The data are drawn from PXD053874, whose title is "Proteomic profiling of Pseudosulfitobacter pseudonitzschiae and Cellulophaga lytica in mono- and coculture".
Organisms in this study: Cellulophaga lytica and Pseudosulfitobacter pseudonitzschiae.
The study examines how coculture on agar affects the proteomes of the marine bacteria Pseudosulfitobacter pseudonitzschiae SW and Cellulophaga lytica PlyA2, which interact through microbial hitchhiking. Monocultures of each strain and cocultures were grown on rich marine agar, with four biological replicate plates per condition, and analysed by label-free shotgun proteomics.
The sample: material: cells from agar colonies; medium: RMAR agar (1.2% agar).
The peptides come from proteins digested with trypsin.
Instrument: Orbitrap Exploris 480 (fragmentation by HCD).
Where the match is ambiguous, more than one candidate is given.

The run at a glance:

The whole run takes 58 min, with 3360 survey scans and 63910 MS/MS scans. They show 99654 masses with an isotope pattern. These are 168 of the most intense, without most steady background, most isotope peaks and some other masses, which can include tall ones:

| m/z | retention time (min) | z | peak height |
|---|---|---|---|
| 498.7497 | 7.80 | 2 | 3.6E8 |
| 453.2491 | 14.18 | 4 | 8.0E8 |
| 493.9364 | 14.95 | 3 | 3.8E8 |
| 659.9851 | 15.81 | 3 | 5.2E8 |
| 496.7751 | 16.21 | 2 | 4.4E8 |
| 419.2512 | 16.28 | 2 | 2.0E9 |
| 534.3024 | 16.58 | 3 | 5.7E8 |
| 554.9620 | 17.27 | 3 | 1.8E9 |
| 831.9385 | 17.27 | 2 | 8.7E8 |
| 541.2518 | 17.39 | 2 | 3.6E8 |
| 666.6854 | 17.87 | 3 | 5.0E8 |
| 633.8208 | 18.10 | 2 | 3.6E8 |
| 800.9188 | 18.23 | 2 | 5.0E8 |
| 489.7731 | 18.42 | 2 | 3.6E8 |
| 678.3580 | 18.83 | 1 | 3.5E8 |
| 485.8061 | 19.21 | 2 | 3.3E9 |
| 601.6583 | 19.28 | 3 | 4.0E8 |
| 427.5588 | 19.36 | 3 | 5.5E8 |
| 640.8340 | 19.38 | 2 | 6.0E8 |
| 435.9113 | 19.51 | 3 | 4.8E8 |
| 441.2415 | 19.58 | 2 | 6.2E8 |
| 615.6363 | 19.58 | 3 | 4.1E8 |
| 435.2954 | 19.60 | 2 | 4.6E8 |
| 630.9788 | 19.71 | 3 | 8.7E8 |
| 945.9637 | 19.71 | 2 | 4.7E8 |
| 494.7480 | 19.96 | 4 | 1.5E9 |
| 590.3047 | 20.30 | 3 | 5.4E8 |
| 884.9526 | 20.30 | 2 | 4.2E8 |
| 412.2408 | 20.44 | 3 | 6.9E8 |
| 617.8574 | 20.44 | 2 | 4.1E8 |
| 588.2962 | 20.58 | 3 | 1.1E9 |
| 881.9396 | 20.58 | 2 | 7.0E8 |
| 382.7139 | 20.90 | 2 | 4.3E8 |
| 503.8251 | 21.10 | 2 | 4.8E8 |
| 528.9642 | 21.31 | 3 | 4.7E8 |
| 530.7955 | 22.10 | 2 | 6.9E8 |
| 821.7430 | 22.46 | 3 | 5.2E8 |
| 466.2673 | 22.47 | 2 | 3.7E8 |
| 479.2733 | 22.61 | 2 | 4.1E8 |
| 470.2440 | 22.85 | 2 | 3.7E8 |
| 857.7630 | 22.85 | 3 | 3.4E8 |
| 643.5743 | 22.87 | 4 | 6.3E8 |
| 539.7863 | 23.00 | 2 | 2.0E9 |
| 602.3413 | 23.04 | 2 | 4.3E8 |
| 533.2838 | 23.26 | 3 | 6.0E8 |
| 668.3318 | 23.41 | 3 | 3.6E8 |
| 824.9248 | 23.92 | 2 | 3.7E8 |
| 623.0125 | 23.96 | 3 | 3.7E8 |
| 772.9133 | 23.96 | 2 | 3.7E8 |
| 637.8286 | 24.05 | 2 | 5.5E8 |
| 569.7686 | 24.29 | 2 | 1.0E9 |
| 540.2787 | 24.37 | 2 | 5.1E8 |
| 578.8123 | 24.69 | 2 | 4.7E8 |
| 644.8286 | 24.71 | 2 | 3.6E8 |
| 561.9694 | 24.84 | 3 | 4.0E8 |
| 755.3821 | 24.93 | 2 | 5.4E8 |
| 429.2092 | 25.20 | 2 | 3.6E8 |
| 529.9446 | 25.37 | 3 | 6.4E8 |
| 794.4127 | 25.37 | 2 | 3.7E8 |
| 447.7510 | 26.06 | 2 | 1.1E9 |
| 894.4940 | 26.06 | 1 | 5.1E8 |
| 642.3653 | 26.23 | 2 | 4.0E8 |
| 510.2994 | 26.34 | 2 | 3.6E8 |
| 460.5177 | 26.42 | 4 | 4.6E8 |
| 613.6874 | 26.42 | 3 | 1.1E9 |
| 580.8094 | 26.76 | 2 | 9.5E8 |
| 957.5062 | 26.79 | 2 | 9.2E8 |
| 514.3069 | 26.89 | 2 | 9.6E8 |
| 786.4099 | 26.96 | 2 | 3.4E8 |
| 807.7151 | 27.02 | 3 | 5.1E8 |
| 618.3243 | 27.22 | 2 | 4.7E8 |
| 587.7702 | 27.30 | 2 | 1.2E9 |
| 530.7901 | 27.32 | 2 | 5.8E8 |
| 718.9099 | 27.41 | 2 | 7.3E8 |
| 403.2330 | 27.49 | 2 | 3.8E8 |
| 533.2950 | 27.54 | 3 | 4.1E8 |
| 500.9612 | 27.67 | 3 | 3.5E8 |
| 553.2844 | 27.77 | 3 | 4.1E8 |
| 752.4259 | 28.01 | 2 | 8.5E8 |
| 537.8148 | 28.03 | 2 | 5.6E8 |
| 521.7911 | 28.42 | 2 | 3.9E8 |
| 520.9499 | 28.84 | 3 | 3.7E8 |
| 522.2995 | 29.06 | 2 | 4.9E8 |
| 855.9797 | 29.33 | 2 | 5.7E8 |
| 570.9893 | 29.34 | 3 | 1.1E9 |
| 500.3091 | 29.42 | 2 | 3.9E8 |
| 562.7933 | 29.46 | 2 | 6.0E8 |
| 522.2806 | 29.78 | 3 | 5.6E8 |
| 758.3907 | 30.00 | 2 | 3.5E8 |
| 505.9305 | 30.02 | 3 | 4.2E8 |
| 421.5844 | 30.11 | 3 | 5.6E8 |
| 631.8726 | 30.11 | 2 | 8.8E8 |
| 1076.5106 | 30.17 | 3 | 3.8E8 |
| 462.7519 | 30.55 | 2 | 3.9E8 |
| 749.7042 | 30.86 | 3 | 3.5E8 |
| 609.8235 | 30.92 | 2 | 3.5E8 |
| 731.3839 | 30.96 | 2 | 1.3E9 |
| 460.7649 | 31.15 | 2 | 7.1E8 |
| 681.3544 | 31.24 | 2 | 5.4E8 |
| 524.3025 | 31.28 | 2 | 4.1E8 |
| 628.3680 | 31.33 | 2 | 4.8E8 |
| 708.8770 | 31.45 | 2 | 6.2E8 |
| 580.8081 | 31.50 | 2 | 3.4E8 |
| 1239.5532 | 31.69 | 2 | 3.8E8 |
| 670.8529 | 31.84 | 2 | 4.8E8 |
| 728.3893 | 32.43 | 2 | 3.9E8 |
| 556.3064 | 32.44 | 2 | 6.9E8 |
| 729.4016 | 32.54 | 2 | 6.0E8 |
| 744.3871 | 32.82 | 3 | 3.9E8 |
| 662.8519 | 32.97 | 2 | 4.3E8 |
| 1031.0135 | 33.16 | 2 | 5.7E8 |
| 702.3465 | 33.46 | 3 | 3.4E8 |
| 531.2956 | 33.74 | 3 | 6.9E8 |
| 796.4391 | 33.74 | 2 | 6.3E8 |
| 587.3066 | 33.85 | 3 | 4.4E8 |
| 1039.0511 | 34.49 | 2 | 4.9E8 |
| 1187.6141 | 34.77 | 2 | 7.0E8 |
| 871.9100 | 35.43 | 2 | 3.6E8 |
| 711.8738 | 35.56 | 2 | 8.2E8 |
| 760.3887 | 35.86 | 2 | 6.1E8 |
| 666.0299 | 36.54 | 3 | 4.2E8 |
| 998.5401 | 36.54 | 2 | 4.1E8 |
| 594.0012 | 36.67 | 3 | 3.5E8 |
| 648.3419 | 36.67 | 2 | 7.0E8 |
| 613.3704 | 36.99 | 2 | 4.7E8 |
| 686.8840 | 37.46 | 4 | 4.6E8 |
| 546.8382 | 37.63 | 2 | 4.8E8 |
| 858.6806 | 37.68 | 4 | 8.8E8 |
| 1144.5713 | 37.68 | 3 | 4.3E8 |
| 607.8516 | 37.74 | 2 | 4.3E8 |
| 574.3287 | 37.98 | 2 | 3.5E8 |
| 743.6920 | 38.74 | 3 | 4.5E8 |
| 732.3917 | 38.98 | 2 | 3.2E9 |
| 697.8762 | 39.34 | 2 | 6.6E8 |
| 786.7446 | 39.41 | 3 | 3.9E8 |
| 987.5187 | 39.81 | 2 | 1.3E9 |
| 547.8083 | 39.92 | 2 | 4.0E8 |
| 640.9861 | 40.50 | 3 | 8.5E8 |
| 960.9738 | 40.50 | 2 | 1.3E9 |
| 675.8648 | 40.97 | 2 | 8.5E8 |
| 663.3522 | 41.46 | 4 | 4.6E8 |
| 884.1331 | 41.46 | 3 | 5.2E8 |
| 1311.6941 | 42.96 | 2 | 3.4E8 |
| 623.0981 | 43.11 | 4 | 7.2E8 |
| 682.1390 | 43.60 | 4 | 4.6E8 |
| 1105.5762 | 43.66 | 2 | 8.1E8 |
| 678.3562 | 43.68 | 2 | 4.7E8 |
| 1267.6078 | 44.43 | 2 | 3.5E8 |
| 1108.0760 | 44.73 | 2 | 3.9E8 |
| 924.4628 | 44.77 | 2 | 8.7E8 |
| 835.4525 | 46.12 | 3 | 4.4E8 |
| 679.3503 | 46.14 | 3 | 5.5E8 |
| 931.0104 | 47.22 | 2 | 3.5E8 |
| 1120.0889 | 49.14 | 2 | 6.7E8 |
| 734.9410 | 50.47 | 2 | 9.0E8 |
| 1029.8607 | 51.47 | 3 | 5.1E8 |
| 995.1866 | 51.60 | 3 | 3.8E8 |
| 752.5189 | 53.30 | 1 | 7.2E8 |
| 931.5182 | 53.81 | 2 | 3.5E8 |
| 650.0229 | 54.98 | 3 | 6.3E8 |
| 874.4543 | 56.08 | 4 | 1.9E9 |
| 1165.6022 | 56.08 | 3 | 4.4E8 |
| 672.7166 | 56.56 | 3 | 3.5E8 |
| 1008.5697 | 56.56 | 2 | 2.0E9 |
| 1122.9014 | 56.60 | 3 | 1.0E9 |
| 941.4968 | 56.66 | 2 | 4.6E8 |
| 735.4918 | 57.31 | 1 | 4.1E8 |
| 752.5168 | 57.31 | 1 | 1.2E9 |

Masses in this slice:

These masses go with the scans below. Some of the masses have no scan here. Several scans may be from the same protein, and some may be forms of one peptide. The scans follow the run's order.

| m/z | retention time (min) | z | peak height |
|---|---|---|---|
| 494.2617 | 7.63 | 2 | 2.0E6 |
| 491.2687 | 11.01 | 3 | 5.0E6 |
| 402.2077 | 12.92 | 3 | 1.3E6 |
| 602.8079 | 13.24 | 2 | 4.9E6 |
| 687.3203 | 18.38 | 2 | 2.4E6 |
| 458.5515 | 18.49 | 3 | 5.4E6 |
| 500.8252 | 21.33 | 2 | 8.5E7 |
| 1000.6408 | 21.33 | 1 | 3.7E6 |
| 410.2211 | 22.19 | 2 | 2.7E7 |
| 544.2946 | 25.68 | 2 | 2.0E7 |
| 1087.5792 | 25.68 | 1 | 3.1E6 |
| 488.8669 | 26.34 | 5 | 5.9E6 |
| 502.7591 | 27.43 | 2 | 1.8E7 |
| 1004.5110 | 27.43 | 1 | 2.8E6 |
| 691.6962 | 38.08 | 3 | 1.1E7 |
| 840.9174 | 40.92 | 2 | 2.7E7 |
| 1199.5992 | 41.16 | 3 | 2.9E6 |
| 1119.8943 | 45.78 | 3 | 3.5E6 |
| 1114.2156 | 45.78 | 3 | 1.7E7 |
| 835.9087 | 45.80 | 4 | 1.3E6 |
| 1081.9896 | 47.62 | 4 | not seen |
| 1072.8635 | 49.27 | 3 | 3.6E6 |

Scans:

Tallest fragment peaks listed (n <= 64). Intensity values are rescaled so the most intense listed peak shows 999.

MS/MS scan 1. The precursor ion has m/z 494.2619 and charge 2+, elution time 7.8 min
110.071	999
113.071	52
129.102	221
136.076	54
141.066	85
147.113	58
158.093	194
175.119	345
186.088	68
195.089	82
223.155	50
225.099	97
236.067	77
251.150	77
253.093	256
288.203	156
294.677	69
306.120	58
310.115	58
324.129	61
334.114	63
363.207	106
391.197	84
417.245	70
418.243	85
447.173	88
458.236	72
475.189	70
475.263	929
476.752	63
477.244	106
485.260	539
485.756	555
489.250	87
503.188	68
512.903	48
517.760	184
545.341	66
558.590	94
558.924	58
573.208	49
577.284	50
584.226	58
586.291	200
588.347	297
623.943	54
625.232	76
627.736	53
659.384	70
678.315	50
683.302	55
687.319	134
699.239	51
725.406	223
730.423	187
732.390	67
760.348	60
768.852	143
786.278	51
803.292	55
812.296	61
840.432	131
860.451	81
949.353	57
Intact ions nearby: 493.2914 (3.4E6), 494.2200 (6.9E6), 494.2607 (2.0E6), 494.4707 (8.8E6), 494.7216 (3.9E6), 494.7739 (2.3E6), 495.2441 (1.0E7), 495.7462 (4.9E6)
First choice: QEANKEIR, fairly high, 90%
Peaks accounted for:
175.12 y1
288.20 y2
417.25 y3
545.34 y4
659.38 y5
730.42 y6
158.09 y1-17
683.30 b6-17
485.26 p-18(2+)
485.76 p-17(2+)
Probable second peptide in the scan: NADHYSDHGHDHIGKDR/4 at m/z 494.22, with b2 186.09, y3 418.24, y4 475.26, y5 588.35, y6 725.41, b7 803.29, y7 840.43

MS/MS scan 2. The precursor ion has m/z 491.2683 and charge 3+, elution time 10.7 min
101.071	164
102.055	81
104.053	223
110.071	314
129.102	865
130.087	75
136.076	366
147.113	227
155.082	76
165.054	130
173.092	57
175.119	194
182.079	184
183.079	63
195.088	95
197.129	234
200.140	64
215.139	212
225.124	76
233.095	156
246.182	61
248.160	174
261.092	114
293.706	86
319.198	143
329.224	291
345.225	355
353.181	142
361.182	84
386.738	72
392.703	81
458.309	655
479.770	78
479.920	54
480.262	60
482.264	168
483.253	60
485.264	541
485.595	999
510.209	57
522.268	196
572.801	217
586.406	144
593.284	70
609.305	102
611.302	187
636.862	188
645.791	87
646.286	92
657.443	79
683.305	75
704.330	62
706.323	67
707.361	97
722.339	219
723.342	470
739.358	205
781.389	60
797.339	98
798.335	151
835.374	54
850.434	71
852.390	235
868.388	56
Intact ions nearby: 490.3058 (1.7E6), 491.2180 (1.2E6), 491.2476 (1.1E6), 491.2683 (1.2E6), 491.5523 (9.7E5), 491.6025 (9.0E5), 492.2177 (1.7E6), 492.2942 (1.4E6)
First choice: QAKGEADDAKIGIR, high, 99%
Peaks accounted for:
175.12 y1
345.23 y3
458.31 y4
586.41 y5
293.71 y5(2+)
657.44 y6
329.22 y6(2+)
386.74 y7(2+)
479.77 y9(2+)
572.80 y11(2+)
183.08 b2-17
683.31 b7-17
797.34 b8-18
798.34 b8-17
868.39 b9-18
101.07 a1
485.26 p-18(3+)
485.60 p-17(3+)
102.06 imm E

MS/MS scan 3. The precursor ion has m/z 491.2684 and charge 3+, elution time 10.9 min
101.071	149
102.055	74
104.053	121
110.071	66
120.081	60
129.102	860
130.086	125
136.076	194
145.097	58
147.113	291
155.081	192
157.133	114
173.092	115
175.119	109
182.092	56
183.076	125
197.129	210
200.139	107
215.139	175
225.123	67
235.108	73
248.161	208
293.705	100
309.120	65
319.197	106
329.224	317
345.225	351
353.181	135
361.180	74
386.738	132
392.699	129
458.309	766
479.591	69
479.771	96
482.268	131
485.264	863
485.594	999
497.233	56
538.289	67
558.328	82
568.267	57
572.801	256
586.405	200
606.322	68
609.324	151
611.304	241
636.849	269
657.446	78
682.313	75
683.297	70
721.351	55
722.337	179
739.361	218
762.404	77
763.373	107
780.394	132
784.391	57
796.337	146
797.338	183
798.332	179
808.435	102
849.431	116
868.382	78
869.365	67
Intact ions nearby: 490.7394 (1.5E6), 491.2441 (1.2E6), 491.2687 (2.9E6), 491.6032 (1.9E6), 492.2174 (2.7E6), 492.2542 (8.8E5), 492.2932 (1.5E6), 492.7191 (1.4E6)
Same precursor as scan 2 and at about the same time. The peaks in common include that scan's y4, y5, y5(2+), y6, y6(2+), y7(2+), y9(2+) and y11(2+).
First choice: QAKGEADDAKIGIR, high, 99%
Peaks accounted for:
175.12 y1
345.23 y3
458.31 y4
586.41 y5
293.71 y5(2+)
657.45 y6
329.22 y6(2+)
386.74 y7(2+)
479.77 y9(2+)
572.80 y11(2+)
636.85 y12(2+)
182.09 b2-18
183.08 b2-17
497.23 b5-17
568.27 b6-17
682.31 b7-18
683.30 b7-17
797.34 b8-18
798.33 b8-17
868.38 b9-18
869.37 b9-17
101.07 a1
485.26 p-18(3+)
485.59 p-17(3+)
200.14 int(AK)
102.06 imm E

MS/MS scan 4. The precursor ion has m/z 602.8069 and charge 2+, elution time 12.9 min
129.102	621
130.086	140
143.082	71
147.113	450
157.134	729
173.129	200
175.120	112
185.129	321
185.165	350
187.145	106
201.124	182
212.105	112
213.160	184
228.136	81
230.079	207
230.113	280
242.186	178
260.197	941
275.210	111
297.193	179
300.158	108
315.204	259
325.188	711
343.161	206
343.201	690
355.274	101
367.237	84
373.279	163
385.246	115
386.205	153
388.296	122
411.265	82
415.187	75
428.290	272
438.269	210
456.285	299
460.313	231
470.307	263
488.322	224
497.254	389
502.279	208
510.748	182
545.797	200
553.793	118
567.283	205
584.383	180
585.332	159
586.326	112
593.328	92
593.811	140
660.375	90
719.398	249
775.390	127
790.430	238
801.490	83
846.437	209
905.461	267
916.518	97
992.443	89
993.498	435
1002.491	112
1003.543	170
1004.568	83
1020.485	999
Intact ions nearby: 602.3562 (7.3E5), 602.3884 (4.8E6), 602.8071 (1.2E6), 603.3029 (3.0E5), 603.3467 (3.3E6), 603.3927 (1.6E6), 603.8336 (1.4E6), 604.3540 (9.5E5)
First choice: ALDDASEDLKK, high, 99%
Peaks accounted for:
147.11 y1
275.21 y2
388.30 y3
719.40 y6
790.43 y7
905.46 y8
1020.49 y9
510.75 y9(2+)
567.28 y10(2+)
185.13 b2
300.16 b3
415.19 b4
129.10 y1-18
130.09 y1-17
1002.49 y9-18
157.13 a2
593.81 p-18(2+)

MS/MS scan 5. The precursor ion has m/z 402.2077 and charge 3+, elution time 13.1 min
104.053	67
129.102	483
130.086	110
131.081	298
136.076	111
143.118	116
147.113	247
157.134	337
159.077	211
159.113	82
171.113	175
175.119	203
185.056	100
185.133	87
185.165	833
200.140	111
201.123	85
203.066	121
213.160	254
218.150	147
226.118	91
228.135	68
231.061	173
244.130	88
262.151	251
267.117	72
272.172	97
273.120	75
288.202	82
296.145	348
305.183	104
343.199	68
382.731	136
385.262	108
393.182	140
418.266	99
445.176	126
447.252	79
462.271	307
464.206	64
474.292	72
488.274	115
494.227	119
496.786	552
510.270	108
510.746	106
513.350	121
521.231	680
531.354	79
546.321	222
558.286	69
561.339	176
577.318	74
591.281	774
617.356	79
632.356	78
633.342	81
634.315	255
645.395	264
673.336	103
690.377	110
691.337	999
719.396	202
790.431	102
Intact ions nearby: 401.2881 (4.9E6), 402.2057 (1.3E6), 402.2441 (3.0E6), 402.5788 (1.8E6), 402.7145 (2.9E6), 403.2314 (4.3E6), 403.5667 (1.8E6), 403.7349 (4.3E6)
Same neutral mass as scan 4, in a different charge state and at about the same time. The peaks in common include scan 4's y1, y6, y7 and y9(2+).
First choice: ALDDASEDLKK, high, 99%
Peaks accounted for:
147.11 y1
632.36 y5
719.40 y6
790.43 y7
510.75 y9(2+)
129.10 y1-18
130.09 y1-17
558.29 y10-18(2+)
157.13 a2

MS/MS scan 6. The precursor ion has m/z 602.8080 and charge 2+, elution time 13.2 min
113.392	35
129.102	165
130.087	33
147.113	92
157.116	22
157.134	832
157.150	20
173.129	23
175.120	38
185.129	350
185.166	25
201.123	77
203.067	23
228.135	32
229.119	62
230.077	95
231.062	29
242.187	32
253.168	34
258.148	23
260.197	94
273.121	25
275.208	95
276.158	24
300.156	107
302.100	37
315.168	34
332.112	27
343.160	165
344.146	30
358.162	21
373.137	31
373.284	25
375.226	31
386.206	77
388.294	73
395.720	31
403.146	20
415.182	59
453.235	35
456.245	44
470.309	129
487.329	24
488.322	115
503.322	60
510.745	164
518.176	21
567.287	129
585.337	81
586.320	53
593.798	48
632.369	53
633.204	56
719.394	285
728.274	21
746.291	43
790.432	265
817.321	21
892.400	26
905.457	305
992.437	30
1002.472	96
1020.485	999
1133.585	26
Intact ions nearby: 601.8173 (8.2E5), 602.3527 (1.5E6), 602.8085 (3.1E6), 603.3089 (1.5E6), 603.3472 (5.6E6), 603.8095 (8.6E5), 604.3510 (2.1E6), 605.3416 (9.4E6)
Same neutral mass as scan 5, in a different charge state and at about the same time. The peaks in common include scan 5's y1, y5, y6, y7 and y9(2+).
First choice: ALDDASEDLKK, high, 99%
Peaks accounted for:
147.11 y1
275.21 y2
388.29 y3
503.32 y4
632.37 y5
719.39 y6
790.43 y7
395.72 y7(2+)
905.46 y8
453.24 y8(2+)
1020.49 y9
510.75 y9(2+)
567.29 y10(2+)
185.13 b2
300.16 b3
415.18 b4
817.32 b8
129.10 y1-18
130.09 y1-17
1002.47 y9-18
157.13 a2
593.80 p-18(2+)
201.12 int(LD-28)
203.07 int(DD-28)
229.12 int(LD)
231.06 int(DD)
242.19 int(LK)
302.10 int(DDA)
332.11 int(SED)
344.15 int(LDD)
358.16 int(EDL)
403.15 int(DASE)

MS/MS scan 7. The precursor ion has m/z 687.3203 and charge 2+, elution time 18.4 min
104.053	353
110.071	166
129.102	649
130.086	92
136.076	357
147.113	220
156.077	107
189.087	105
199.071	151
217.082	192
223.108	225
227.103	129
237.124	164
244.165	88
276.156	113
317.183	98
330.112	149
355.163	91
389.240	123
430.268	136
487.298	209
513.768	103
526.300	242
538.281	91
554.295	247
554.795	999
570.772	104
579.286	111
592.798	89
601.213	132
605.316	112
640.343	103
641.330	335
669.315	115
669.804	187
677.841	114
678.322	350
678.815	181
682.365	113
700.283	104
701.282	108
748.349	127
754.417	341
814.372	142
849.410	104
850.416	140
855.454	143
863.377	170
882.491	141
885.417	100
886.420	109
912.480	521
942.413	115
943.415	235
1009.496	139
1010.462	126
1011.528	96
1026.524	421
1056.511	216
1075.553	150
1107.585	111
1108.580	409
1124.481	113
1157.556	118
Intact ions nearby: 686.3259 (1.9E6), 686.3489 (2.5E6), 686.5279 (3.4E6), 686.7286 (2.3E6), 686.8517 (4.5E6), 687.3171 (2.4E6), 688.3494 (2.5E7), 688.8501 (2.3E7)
First choice: ESMNGTIDHLEK, fairly high, 90%
Peaks accounted for:
147.11 y1
276.16 y2
389.24 y3
526.30 y4
641.33 y5
754.42 y6
855.45 y7
912.48 y8
1026.52 y9
513.77 y9(2+)
1157.56 y10
579.29 y10(2+)
217.08 b2
129.10 y1-18
130.09 y1-17
1009.50 y9-17
570.77 y10-17(2+)
199.07 b2-18
330.11 b3-18
189.09 a2
678.32 p-18(2+)
678.82 p-17(2+)
104.05 imm M
110.07 imm H

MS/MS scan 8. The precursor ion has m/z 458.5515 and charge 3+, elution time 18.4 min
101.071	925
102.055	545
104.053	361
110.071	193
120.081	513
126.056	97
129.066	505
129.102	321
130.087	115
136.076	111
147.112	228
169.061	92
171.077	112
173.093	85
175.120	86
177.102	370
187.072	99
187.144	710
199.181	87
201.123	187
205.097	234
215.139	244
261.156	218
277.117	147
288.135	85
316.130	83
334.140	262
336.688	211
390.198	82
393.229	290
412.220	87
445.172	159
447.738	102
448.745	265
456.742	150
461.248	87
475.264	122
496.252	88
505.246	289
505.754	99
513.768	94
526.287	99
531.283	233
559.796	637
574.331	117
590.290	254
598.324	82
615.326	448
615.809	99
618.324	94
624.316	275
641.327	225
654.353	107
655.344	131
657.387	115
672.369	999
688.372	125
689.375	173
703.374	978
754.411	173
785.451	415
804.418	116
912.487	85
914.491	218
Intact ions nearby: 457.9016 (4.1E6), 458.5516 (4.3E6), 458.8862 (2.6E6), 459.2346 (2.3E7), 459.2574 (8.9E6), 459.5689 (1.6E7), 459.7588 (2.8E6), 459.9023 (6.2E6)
The same neutral mass as scan 7, in a different charge state and at about the same time. The peaks in common include that scan's y1, y5, y6, y8 and y9(2+).
First choice: ESMNGTIDHLEK, fairly high, 90%
Peaks accounted for:
147.11 y1
641.33 y5
754.41 y6
912.49 y8
456.74 y8(2+)
513.77 y9(2+)
129.10 y1-18
130.09 y1-17
447.74 y8-18(2+)
505.25 y9-17(2+)
102.06 a1
104.05 imm M
110.07 imm H
Probable second peptide in the scan: GAEGFEIGPKENK/3 at m/z 459.23, with b2 129.07, y2 261.16, y3 390.20, y6 672.37, y7 785.45, y8 914.49

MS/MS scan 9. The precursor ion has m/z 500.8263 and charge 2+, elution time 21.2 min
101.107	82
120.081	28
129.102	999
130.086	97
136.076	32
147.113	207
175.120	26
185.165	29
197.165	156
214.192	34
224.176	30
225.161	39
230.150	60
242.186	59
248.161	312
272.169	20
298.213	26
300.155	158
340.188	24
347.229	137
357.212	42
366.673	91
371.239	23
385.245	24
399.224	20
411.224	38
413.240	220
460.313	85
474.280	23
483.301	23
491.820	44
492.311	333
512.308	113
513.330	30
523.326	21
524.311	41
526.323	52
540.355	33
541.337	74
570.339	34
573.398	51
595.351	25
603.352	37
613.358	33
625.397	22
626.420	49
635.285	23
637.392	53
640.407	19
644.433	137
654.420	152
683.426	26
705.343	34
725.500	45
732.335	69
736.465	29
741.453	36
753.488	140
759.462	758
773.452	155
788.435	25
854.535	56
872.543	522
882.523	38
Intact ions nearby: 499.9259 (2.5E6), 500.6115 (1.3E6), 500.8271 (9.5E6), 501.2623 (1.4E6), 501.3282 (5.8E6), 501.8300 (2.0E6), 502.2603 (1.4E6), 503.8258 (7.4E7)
First choice: KIDALLVTK, high, 99%
Peaks accounted for:
147.11 y1
248.16 y2
347.23 y3
460.31 y4
573.40 y5
644.43 y6
759.46 y7
872.54 y8
242.19 b2
357.21 b3
541.34 b5
654.42 b6
753.49 b7
854.54 b8
129.10 y1-18
130.09 y1-17
230.15 y2-18
626.42 y6-18
741.45 y7-18
224.18 b2-18
225.16 b2-17
340.19 b3-17
411.22 b4-17
523.33 b5-18
524.31 b5-17
637.39 b6-17
736.47 b7-17
101.11 a1
214.19 a2
491.82 p-18(2+)
492.31 p-17(2+)
298.21 int(ALL)
300.16 int(IDA)
413.24 int(IDAL)

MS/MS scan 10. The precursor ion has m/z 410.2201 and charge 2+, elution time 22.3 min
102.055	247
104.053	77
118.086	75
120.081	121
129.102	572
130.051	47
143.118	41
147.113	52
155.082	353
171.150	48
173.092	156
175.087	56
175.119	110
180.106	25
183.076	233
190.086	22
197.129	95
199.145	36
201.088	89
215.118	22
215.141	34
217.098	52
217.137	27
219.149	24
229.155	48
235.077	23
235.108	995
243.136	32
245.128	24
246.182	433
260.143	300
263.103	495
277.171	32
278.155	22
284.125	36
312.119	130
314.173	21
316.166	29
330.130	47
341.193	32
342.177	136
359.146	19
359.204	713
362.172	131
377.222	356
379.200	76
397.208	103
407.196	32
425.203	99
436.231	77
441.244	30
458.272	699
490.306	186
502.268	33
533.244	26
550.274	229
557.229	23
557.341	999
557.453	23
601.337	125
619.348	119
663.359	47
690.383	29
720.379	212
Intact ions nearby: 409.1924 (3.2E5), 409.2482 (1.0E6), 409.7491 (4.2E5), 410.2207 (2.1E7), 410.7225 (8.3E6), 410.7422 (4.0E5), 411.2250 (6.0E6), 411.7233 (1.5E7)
First choice: EAEIMKV, high, 99%
Peaks accounted for:
118.09 y1
246.18 y2
377.22 y3
490.31 y4
619.35 y5
690.38 y6
201.09 b2
330.13 b3
229.16 y2-17
601.34 y5-18
183.08 b2-18
312.12 b3-18
425.20 b4-18
102.06 a1
173.09 a2
314.17 int(AEI)
502.27 int(EIMK)
104.05 imm M
Probable second peptide in the scan: DFVVPSR/2 at m/z 410.22, with y1 175.12, b2 263.10, y3 359.20, b3 362.17, y4 458.27, y5 557.34

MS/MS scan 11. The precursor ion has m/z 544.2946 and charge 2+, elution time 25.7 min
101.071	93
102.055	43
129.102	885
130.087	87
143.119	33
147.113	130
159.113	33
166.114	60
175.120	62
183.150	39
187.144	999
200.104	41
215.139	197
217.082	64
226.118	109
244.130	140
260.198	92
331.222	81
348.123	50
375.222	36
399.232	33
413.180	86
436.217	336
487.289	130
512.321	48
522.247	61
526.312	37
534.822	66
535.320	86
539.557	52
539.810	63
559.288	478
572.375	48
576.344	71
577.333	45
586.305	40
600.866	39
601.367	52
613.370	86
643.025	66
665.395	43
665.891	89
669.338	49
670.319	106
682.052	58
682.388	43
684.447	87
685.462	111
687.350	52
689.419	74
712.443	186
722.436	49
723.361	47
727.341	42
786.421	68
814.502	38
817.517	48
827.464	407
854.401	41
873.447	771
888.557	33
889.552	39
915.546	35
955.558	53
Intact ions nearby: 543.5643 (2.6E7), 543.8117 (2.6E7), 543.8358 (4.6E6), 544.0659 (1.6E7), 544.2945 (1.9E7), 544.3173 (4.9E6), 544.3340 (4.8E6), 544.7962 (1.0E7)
First choice: TISVQPWEK, high, 99%
Peaks accounted for:
147.11 y1
559.29 y4
687.35 y5
786.42 y6
873.45 y7
215.14 b2
129.10 y1-18
130.09 y1-17
669.34 y5-18
670.32 y5-17
187.14 a2
413.18 int(PWE)
101.07 imm Q
102.06 imm E

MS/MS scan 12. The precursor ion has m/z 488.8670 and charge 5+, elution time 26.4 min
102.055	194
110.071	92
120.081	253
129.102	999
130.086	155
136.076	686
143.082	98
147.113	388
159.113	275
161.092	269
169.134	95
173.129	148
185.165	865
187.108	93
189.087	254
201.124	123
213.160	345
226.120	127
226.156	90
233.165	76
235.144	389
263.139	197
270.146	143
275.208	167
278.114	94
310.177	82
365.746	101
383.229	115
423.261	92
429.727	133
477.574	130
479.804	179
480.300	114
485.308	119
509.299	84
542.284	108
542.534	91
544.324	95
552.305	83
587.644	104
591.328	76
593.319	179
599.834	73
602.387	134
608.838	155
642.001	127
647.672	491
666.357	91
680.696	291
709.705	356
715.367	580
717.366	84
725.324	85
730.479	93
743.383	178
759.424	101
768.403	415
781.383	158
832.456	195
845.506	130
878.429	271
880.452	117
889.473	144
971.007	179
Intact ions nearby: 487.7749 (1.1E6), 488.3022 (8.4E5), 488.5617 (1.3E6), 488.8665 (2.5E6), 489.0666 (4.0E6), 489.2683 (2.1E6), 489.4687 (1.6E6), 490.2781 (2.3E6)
First choice: not identified

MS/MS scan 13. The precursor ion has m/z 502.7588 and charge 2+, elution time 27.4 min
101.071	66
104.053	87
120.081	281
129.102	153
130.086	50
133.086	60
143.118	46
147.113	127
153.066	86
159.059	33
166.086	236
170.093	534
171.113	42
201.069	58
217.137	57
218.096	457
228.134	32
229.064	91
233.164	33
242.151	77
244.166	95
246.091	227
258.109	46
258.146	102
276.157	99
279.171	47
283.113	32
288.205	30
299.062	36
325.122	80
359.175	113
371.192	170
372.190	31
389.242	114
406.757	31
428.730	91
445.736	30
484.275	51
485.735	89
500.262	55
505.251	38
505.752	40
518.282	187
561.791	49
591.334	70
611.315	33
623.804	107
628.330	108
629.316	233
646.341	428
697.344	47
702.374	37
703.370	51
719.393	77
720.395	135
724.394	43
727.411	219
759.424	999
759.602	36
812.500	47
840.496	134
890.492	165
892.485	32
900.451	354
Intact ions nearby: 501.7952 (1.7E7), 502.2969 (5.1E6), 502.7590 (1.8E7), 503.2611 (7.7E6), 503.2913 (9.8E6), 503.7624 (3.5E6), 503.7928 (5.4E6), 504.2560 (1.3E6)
First choice: NMLQEIEK, high, 99%
Peaks accounted for:
147.11 y1
276.16 y2
389.24 y3
518.28 y4
646.34 y5
759.42 y6
445.74 y7(2+)
246.09 b2
359.18 b3
129.10 y1-18
130.09 y1-17
258.15 y2-18
628.33 y5-18
629.32 y5-17
229.06 b2-17
218.10 a2
242.15 int(LQ)
258.11 int(QE)
371.19 int(LQE)
484.28 int(LQEI)
101.07 imm Q
104.05 imm M

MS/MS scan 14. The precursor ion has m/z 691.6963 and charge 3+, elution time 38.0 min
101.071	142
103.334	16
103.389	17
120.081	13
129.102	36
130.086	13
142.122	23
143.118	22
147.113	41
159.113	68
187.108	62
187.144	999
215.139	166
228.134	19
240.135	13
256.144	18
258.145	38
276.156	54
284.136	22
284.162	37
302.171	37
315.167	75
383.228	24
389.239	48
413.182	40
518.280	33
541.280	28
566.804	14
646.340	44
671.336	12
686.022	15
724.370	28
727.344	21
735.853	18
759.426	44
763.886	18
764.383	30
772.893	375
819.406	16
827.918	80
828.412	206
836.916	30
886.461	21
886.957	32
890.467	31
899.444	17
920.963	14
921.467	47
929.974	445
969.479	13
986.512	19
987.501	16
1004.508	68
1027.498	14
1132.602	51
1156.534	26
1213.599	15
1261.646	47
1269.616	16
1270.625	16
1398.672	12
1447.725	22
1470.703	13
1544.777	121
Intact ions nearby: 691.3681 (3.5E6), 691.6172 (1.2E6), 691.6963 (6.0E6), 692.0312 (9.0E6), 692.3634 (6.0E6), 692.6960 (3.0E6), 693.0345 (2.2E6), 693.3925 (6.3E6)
Relative to scan 11, this peptide measures about 985.49 Da heavier. Recurring here: scan 11's b2 and y1. Shifted by that mass: scan 11's y4 to 1544.78 (y12 here).
First choice: TISVQPWEKNMLQEIEK, high, 99%
Peaks accounted for:
147.11 y1
276.16 y2
389.24 y3
518.28 y4
646.34 y5
759.43 y6
890.47 y7
1004.51 y8
1132.60 y9
566.80 y9(2+)
1261.65 y10
1447.73 y11
724.37 y11(2+)
1544.78 y12
772.89 y12(2+)
836.92 y13(2+)
886.46 y14(2+)
929.97 y15(2+)
986.51 y16(2+)
215.14 b2
302.17 b3
129.10 y1-18
130.09 y1-17
258.15 y2-18
763.89 y12-18(2+)
764.38 y12-17(2+)
827.92 y13-18(2+)
828.41 y13-17(2+)
920.96 y15-18(2+)
921.47 y15-17(2+)
284.16 b3-18
383.23 b4-18
187.14 a2
686.02 p-17(3+)
159.11 int(SV-28)
187.11 int(SV)
228.13 int(VQ)
315.17 int(SVQ)
413.18 int(PWE)
541.28 int(PWEK)
101.07 imm Q
886.96 y14(2+) isotope

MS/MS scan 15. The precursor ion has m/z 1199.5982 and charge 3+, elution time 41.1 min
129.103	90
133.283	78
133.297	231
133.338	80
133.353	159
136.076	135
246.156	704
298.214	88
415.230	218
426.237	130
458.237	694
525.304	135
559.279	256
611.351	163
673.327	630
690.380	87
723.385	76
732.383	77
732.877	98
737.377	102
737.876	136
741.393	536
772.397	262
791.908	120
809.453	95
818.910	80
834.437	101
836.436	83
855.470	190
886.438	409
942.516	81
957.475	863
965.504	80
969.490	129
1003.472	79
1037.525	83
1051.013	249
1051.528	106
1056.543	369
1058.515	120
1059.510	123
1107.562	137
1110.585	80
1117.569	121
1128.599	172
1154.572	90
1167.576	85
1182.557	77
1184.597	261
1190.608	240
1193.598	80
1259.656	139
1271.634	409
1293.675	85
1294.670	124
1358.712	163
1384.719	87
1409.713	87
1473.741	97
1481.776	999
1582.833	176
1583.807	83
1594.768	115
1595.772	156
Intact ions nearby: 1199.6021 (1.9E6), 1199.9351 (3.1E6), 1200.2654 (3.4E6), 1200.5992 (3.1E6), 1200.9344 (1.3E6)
First choice: AGKASPVMLSSVMVDYYGSATPLSQVANVNTPDAR, high, 99%
Peaks accounted for:
246.16 y2
458.24 y4
559.28 y5
673.33 y6
772.40 y7
886.44 y8
957.48 y9
1056.54 y10
1184.60 y11
1271.63 y12
1384.72 y13
1481.78 y14
741.39 y14(2+)
1582.83 y15
791.91 y15(2+)
415.23 b5
611.35 b7
855.47 b9
942.52 b10
1128.60 b12
1259.66 b13
1358.71 b14
1473.74 b15
737.38 b15(2+)
818.91 b16(2+)
1058.52 b21(2+)
1167.58 y11-17
732.38 y14-18(2+)
732.88 y14-17(2+)
1110.59 b12-18
1154.57 b23-18(2+)
1193.60 p-18(3+)
426.24 int(PLSQ)
525.30 int(PLSQV)
136.08 imm Y
737.88 b15(2+) isotope

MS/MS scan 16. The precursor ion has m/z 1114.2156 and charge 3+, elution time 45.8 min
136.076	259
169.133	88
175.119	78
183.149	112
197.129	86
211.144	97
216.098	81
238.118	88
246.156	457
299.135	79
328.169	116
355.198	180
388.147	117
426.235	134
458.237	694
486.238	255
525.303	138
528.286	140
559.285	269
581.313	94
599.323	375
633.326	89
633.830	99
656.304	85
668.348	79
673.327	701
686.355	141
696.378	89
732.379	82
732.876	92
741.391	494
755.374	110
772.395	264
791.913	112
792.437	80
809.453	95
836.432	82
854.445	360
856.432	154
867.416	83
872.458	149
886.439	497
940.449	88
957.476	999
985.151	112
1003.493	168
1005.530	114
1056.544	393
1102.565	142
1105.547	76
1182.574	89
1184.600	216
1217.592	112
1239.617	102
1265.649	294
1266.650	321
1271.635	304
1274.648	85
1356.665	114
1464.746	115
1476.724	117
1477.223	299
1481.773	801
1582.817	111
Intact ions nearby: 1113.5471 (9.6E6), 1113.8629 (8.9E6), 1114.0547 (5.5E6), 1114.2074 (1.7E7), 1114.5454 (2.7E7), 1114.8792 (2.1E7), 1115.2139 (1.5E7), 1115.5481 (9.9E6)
Relative to scan 15, this peptide measures about 256.15 Da lighter. The peaks in common include scan 15's y9, y10, y11, y12, y14, y14(2+), y15 and y15(2+). Moved by the same mass: scan 15's b7 to 355.20 (b4 here), b9 to 599.32 (b6 here), b10 to 686.36 (b7 here), b12 to 872.46 (b9 here), b13 to 1003.49 (b10 here).
First choice: ASPVMLSSVMVDYYGSATPLSQVANVNTPDAR, high, 99%
Peaks accounted for:
175.12 y1
246.16 y2
458.24 y4
559.29 y5
673.33 y6
772.40 y7
886.44 y8
957.48 y9
1056.54 y10
1184.60 y11
1271.64 y12
1481.77 y14
741.39 y14(2+)
1582.82 y15
791.91 y15(2+)
355.20 b4
486.24 b5
599.32 b6
686.36 b7
872.46 b9
1003.49 b10
1102.57 b11
1217.59 b12
656.30 y6-17
940.45 y9-17
1464.75 y14-17
732.38 y14-18(2+)
732.88 y14-17(2+)
238.12 b3-18
581.31 b6-18
668.35 b7-18
755.37 b8-18
854.45 b9-18
169.13 int(PV-28)
183.15 int(PL-28)
197.13 int(PV)
211.14 int(PL)
216.10 int(SQ)
328.17 int(PVM)
426.24 int(PLSQ)
525.30 int(PLSQV)
528.29 int(PVMLS)
136.08 imm Y

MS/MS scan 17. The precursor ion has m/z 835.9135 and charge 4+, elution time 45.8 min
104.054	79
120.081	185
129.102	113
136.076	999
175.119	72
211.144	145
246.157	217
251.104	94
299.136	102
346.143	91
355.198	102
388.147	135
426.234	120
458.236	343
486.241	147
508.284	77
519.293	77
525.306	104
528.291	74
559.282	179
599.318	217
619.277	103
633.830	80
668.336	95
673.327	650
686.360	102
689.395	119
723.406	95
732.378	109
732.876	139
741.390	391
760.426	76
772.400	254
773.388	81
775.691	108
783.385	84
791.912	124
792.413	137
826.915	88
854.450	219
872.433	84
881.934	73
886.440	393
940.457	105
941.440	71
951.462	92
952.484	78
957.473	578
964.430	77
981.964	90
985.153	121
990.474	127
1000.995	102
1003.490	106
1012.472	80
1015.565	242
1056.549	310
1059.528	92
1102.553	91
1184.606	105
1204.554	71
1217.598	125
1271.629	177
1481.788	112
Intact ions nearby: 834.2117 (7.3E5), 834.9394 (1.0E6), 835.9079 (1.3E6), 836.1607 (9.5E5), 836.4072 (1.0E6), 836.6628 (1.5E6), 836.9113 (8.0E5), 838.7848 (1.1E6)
Same neutral mass as scan 16, in a different charge state and at about the same time. Shared peaks include that scan's y8, y9, y10, y11, y12, y14, y14(2+) and y15(2+).
First choice: ASPVMLSSVMVDYYGSATPLSQVANVNTPDAR, high, 99%
Peaks accounted for:
175.12 y1
246.16 y2
458.24 y4
559.28 y5
673.33 y6
772.40 y7
886.44 y8
957.47 y9
1056.55 y10
1184.61 y11
1271.63 y12
1481.79 y14
741.39 y14(2+)
791.91 y15(2+)
355.20 b4
486.24 b5
599.32 b6
686.36 b7
773.39 b8
1003.49 b10
1102.55 b11
1217.60 b12
940.46 y9-17
732.38 y14-18(2+)
732.88 y14-17(2+)
668.34 b7-18
854.45 b9-18
211.14 int(PL)
346.14 int(MVD)
426.23 int(PLSQ)
525.31 int(PLSQV)
104.05 imm M
136.08 imm Y
792.41 y15(2+) isotope

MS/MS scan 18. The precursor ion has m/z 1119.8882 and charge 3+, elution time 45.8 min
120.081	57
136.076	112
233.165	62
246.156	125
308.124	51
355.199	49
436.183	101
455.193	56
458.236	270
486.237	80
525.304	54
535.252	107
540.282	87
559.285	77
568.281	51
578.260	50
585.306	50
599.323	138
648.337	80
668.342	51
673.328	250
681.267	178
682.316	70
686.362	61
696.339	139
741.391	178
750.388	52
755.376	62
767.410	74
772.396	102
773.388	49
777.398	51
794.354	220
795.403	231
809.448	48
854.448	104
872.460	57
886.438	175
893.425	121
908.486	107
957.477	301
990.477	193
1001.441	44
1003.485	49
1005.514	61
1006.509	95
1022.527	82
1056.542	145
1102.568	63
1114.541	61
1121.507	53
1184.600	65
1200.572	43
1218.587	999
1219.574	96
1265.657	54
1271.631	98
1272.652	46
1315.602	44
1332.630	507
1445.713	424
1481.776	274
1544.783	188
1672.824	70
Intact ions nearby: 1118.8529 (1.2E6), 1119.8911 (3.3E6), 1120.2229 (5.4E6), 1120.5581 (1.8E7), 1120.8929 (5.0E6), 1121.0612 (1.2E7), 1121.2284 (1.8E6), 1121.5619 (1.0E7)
First choice: ASPVMLSSVM(+15.99)VDYYGSATPLSQVANVNTPDAR picked at isotope +1, fairly high, 90%
Peaks accounted for:
246.16 y2
458.24 y4
559.29 y5
673.33 y6
772.40 y7
886.44 y8
957.48 y9
1056.54 y10
1184.60 y11
1271.63 y12
1481.78 y14
741.39 y14(2+)
355.20 b4
486.24 b5
599.32 b6
686.36 b7
773.39 b8
872.46 b9
668.34 b7-18
755.38 b8-18
854.45 b9-18
308.12 int(YGS)
525.30 int(PLSQV)
136.08 imm Y

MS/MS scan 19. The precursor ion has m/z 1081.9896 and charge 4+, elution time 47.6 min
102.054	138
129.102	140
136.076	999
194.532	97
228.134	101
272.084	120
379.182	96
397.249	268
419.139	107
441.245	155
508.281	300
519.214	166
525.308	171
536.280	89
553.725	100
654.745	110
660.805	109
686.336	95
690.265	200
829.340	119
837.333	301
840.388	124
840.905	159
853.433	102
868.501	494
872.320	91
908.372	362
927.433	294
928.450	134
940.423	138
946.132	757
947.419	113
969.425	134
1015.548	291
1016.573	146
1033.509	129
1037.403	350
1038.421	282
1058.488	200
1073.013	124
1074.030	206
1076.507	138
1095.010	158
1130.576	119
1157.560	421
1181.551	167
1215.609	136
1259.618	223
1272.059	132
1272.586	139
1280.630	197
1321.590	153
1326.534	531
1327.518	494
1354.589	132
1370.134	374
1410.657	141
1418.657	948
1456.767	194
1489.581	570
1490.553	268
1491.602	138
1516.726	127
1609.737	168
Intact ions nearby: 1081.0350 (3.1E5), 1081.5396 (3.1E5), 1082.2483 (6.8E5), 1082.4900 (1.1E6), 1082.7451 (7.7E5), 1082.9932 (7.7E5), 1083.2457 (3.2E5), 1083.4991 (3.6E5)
First choice: unknown

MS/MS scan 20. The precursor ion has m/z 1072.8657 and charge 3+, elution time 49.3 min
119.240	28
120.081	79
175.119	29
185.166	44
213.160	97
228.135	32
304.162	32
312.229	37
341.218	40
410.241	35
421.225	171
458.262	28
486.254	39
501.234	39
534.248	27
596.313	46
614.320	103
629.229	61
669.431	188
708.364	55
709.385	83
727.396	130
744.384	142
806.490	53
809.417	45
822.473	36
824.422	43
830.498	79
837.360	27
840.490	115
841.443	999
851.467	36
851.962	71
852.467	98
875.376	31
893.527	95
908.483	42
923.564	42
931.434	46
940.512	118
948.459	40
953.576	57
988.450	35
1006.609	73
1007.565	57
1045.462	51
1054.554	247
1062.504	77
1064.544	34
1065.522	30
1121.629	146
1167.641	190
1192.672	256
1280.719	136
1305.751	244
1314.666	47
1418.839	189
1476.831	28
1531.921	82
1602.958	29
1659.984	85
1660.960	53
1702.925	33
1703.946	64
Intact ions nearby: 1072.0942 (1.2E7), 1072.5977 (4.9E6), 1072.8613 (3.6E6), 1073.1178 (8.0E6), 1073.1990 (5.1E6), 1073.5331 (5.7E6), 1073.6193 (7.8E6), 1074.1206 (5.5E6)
First choice: AIMNSNLGFNPMNNGDFVIINVPPLTEER, fairly high, 90%
Peaks accounted for:
175.12 y1
304.16 y2
534.25 y4
841.44 y7
421.23 y7(2+)
940.51 y8
1054.55 y9
1167.64 y10
1280.72 y11
948.46 b9
1062.50 b10
824.42 y7-17
931.43 b9-17
185.17 int(VI-28)
213.16 int(VI)
228.14 int(NL)
341.22 int(IIN)
120.08 imm F

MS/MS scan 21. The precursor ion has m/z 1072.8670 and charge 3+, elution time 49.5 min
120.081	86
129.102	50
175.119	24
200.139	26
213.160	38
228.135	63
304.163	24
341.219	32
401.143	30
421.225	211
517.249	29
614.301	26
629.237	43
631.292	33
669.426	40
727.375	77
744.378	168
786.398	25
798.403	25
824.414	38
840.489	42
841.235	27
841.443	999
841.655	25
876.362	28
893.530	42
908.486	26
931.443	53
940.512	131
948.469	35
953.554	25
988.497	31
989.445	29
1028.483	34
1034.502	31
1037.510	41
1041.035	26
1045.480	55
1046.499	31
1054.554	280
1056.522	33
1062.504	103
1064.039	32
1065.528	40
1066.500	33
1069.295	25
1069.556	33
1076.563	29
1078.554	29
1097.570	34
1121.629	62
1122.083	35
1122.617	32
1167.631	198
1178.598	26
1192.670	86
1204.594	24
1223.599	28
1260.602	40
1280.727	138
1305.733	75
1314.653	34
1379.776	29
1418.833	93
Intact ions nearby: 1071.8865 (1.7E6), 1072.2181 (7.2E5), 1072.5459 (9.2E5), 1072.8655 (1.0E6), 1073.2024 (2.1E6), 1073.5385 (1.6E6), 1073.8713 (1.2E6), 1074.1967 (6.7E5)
The same precursor as scan 20 and at about the same time. Shared peaks include that scan's y1, y2, y7, y7(2+), y8, y9, y10 and y11.
First choice: AIMNSNLGFNPMNNGDFVIINVPPLTEER, fairly high, 90%
Peaks accounted for:
175.12 y1
304.16 y2
841.44 y7
421.23 y7(2+)
940.51 y8
1054.55 y9
1167.63 y10
1280.73 y11
1379.78 y12
517.25 b5
631.29 b6
744.38 b7
948.47 b9
1062.50 b10
727.38 y6-17
824.41 y7-17
1037.51 y9-17
931.44 b9-17
1045.48 b10-17
200.14 int(NL-28)
213.16 int(VI)
228.14 int(NL)
341.22 int(IIN)
401.14 int(NNGD)
629.24 int(PMNNGD)
120.08 imm F

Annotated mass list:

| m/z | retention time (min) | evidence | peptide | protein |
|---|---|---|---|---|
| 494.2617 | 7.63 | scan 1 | QEANKEIR | frr |
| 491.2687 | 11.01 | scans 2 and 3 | QAKGEADDAKIGIR | frr |
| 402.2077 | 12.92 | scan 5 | ALDDASEDLKK | frr |
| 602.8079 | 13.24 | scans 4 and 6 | ALDDASEDLKK | frr |
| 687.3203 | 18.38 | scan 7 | ESMNGTIDHLEK | frr |
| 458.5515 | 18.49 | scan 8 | ESMNGTIDHLEK | frr |
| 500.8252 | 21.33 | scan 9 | KIDALLVTK | frr |
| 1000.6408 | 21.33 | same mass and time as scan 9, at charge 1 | KIDALLVTK | frr |
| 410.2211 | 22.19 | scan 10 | EAEIMKV | frr |
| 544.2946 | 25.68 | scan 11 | TISVQPWEK | frr |
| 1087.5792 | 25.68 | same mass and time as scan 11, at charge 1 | TISVQPWEK | frr |
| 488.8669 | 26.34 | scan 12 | unknown | - |
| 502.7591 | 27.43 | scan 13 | NMLQEIEK | frr |
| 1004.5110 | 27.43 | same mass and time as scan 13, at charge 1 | NMLQEIEK | frr |
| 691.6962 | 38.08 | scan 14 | TISVQPWEKNMLQEIEK | frr |
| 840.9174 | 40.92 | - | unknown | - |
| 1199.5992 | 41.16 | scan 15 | AGKASPVMLSSVMVDYYGSATPLSQVANVNTPDAR | frr |
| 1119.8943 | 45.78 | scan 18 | ASPVMLSSVM(+15.99)VDYYGSATPLSQVANVNTPDAR picked at isotope +1 | frr |
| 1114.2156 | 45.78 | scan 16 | ASPVMLSSVMVDYYGSATPLSQVANVNTPDAR | frr |
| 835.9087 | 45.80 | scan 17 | ASPVMLSSVMVDYYGSATPLSQVANVNTPDAR | frr |
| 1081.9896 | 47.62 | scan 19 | unknown | - |
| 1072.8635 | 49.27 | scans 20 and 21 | AIMNSNLGFNPMNNGDFVIINVPPLTEER | frr |

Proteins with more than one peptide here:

- Scans 1, 2, 3, 4, 5, 6, 7, 8, 9, 10, 11, 13, 14, 15, 16, 17, 18, 20 and 21: 12 peptides of Ribosome-recycling factor (frr, F0RC25). These scans cover residues 14-25, 32-112, 119-132, 136-154 and 170-185 of its 185 residues.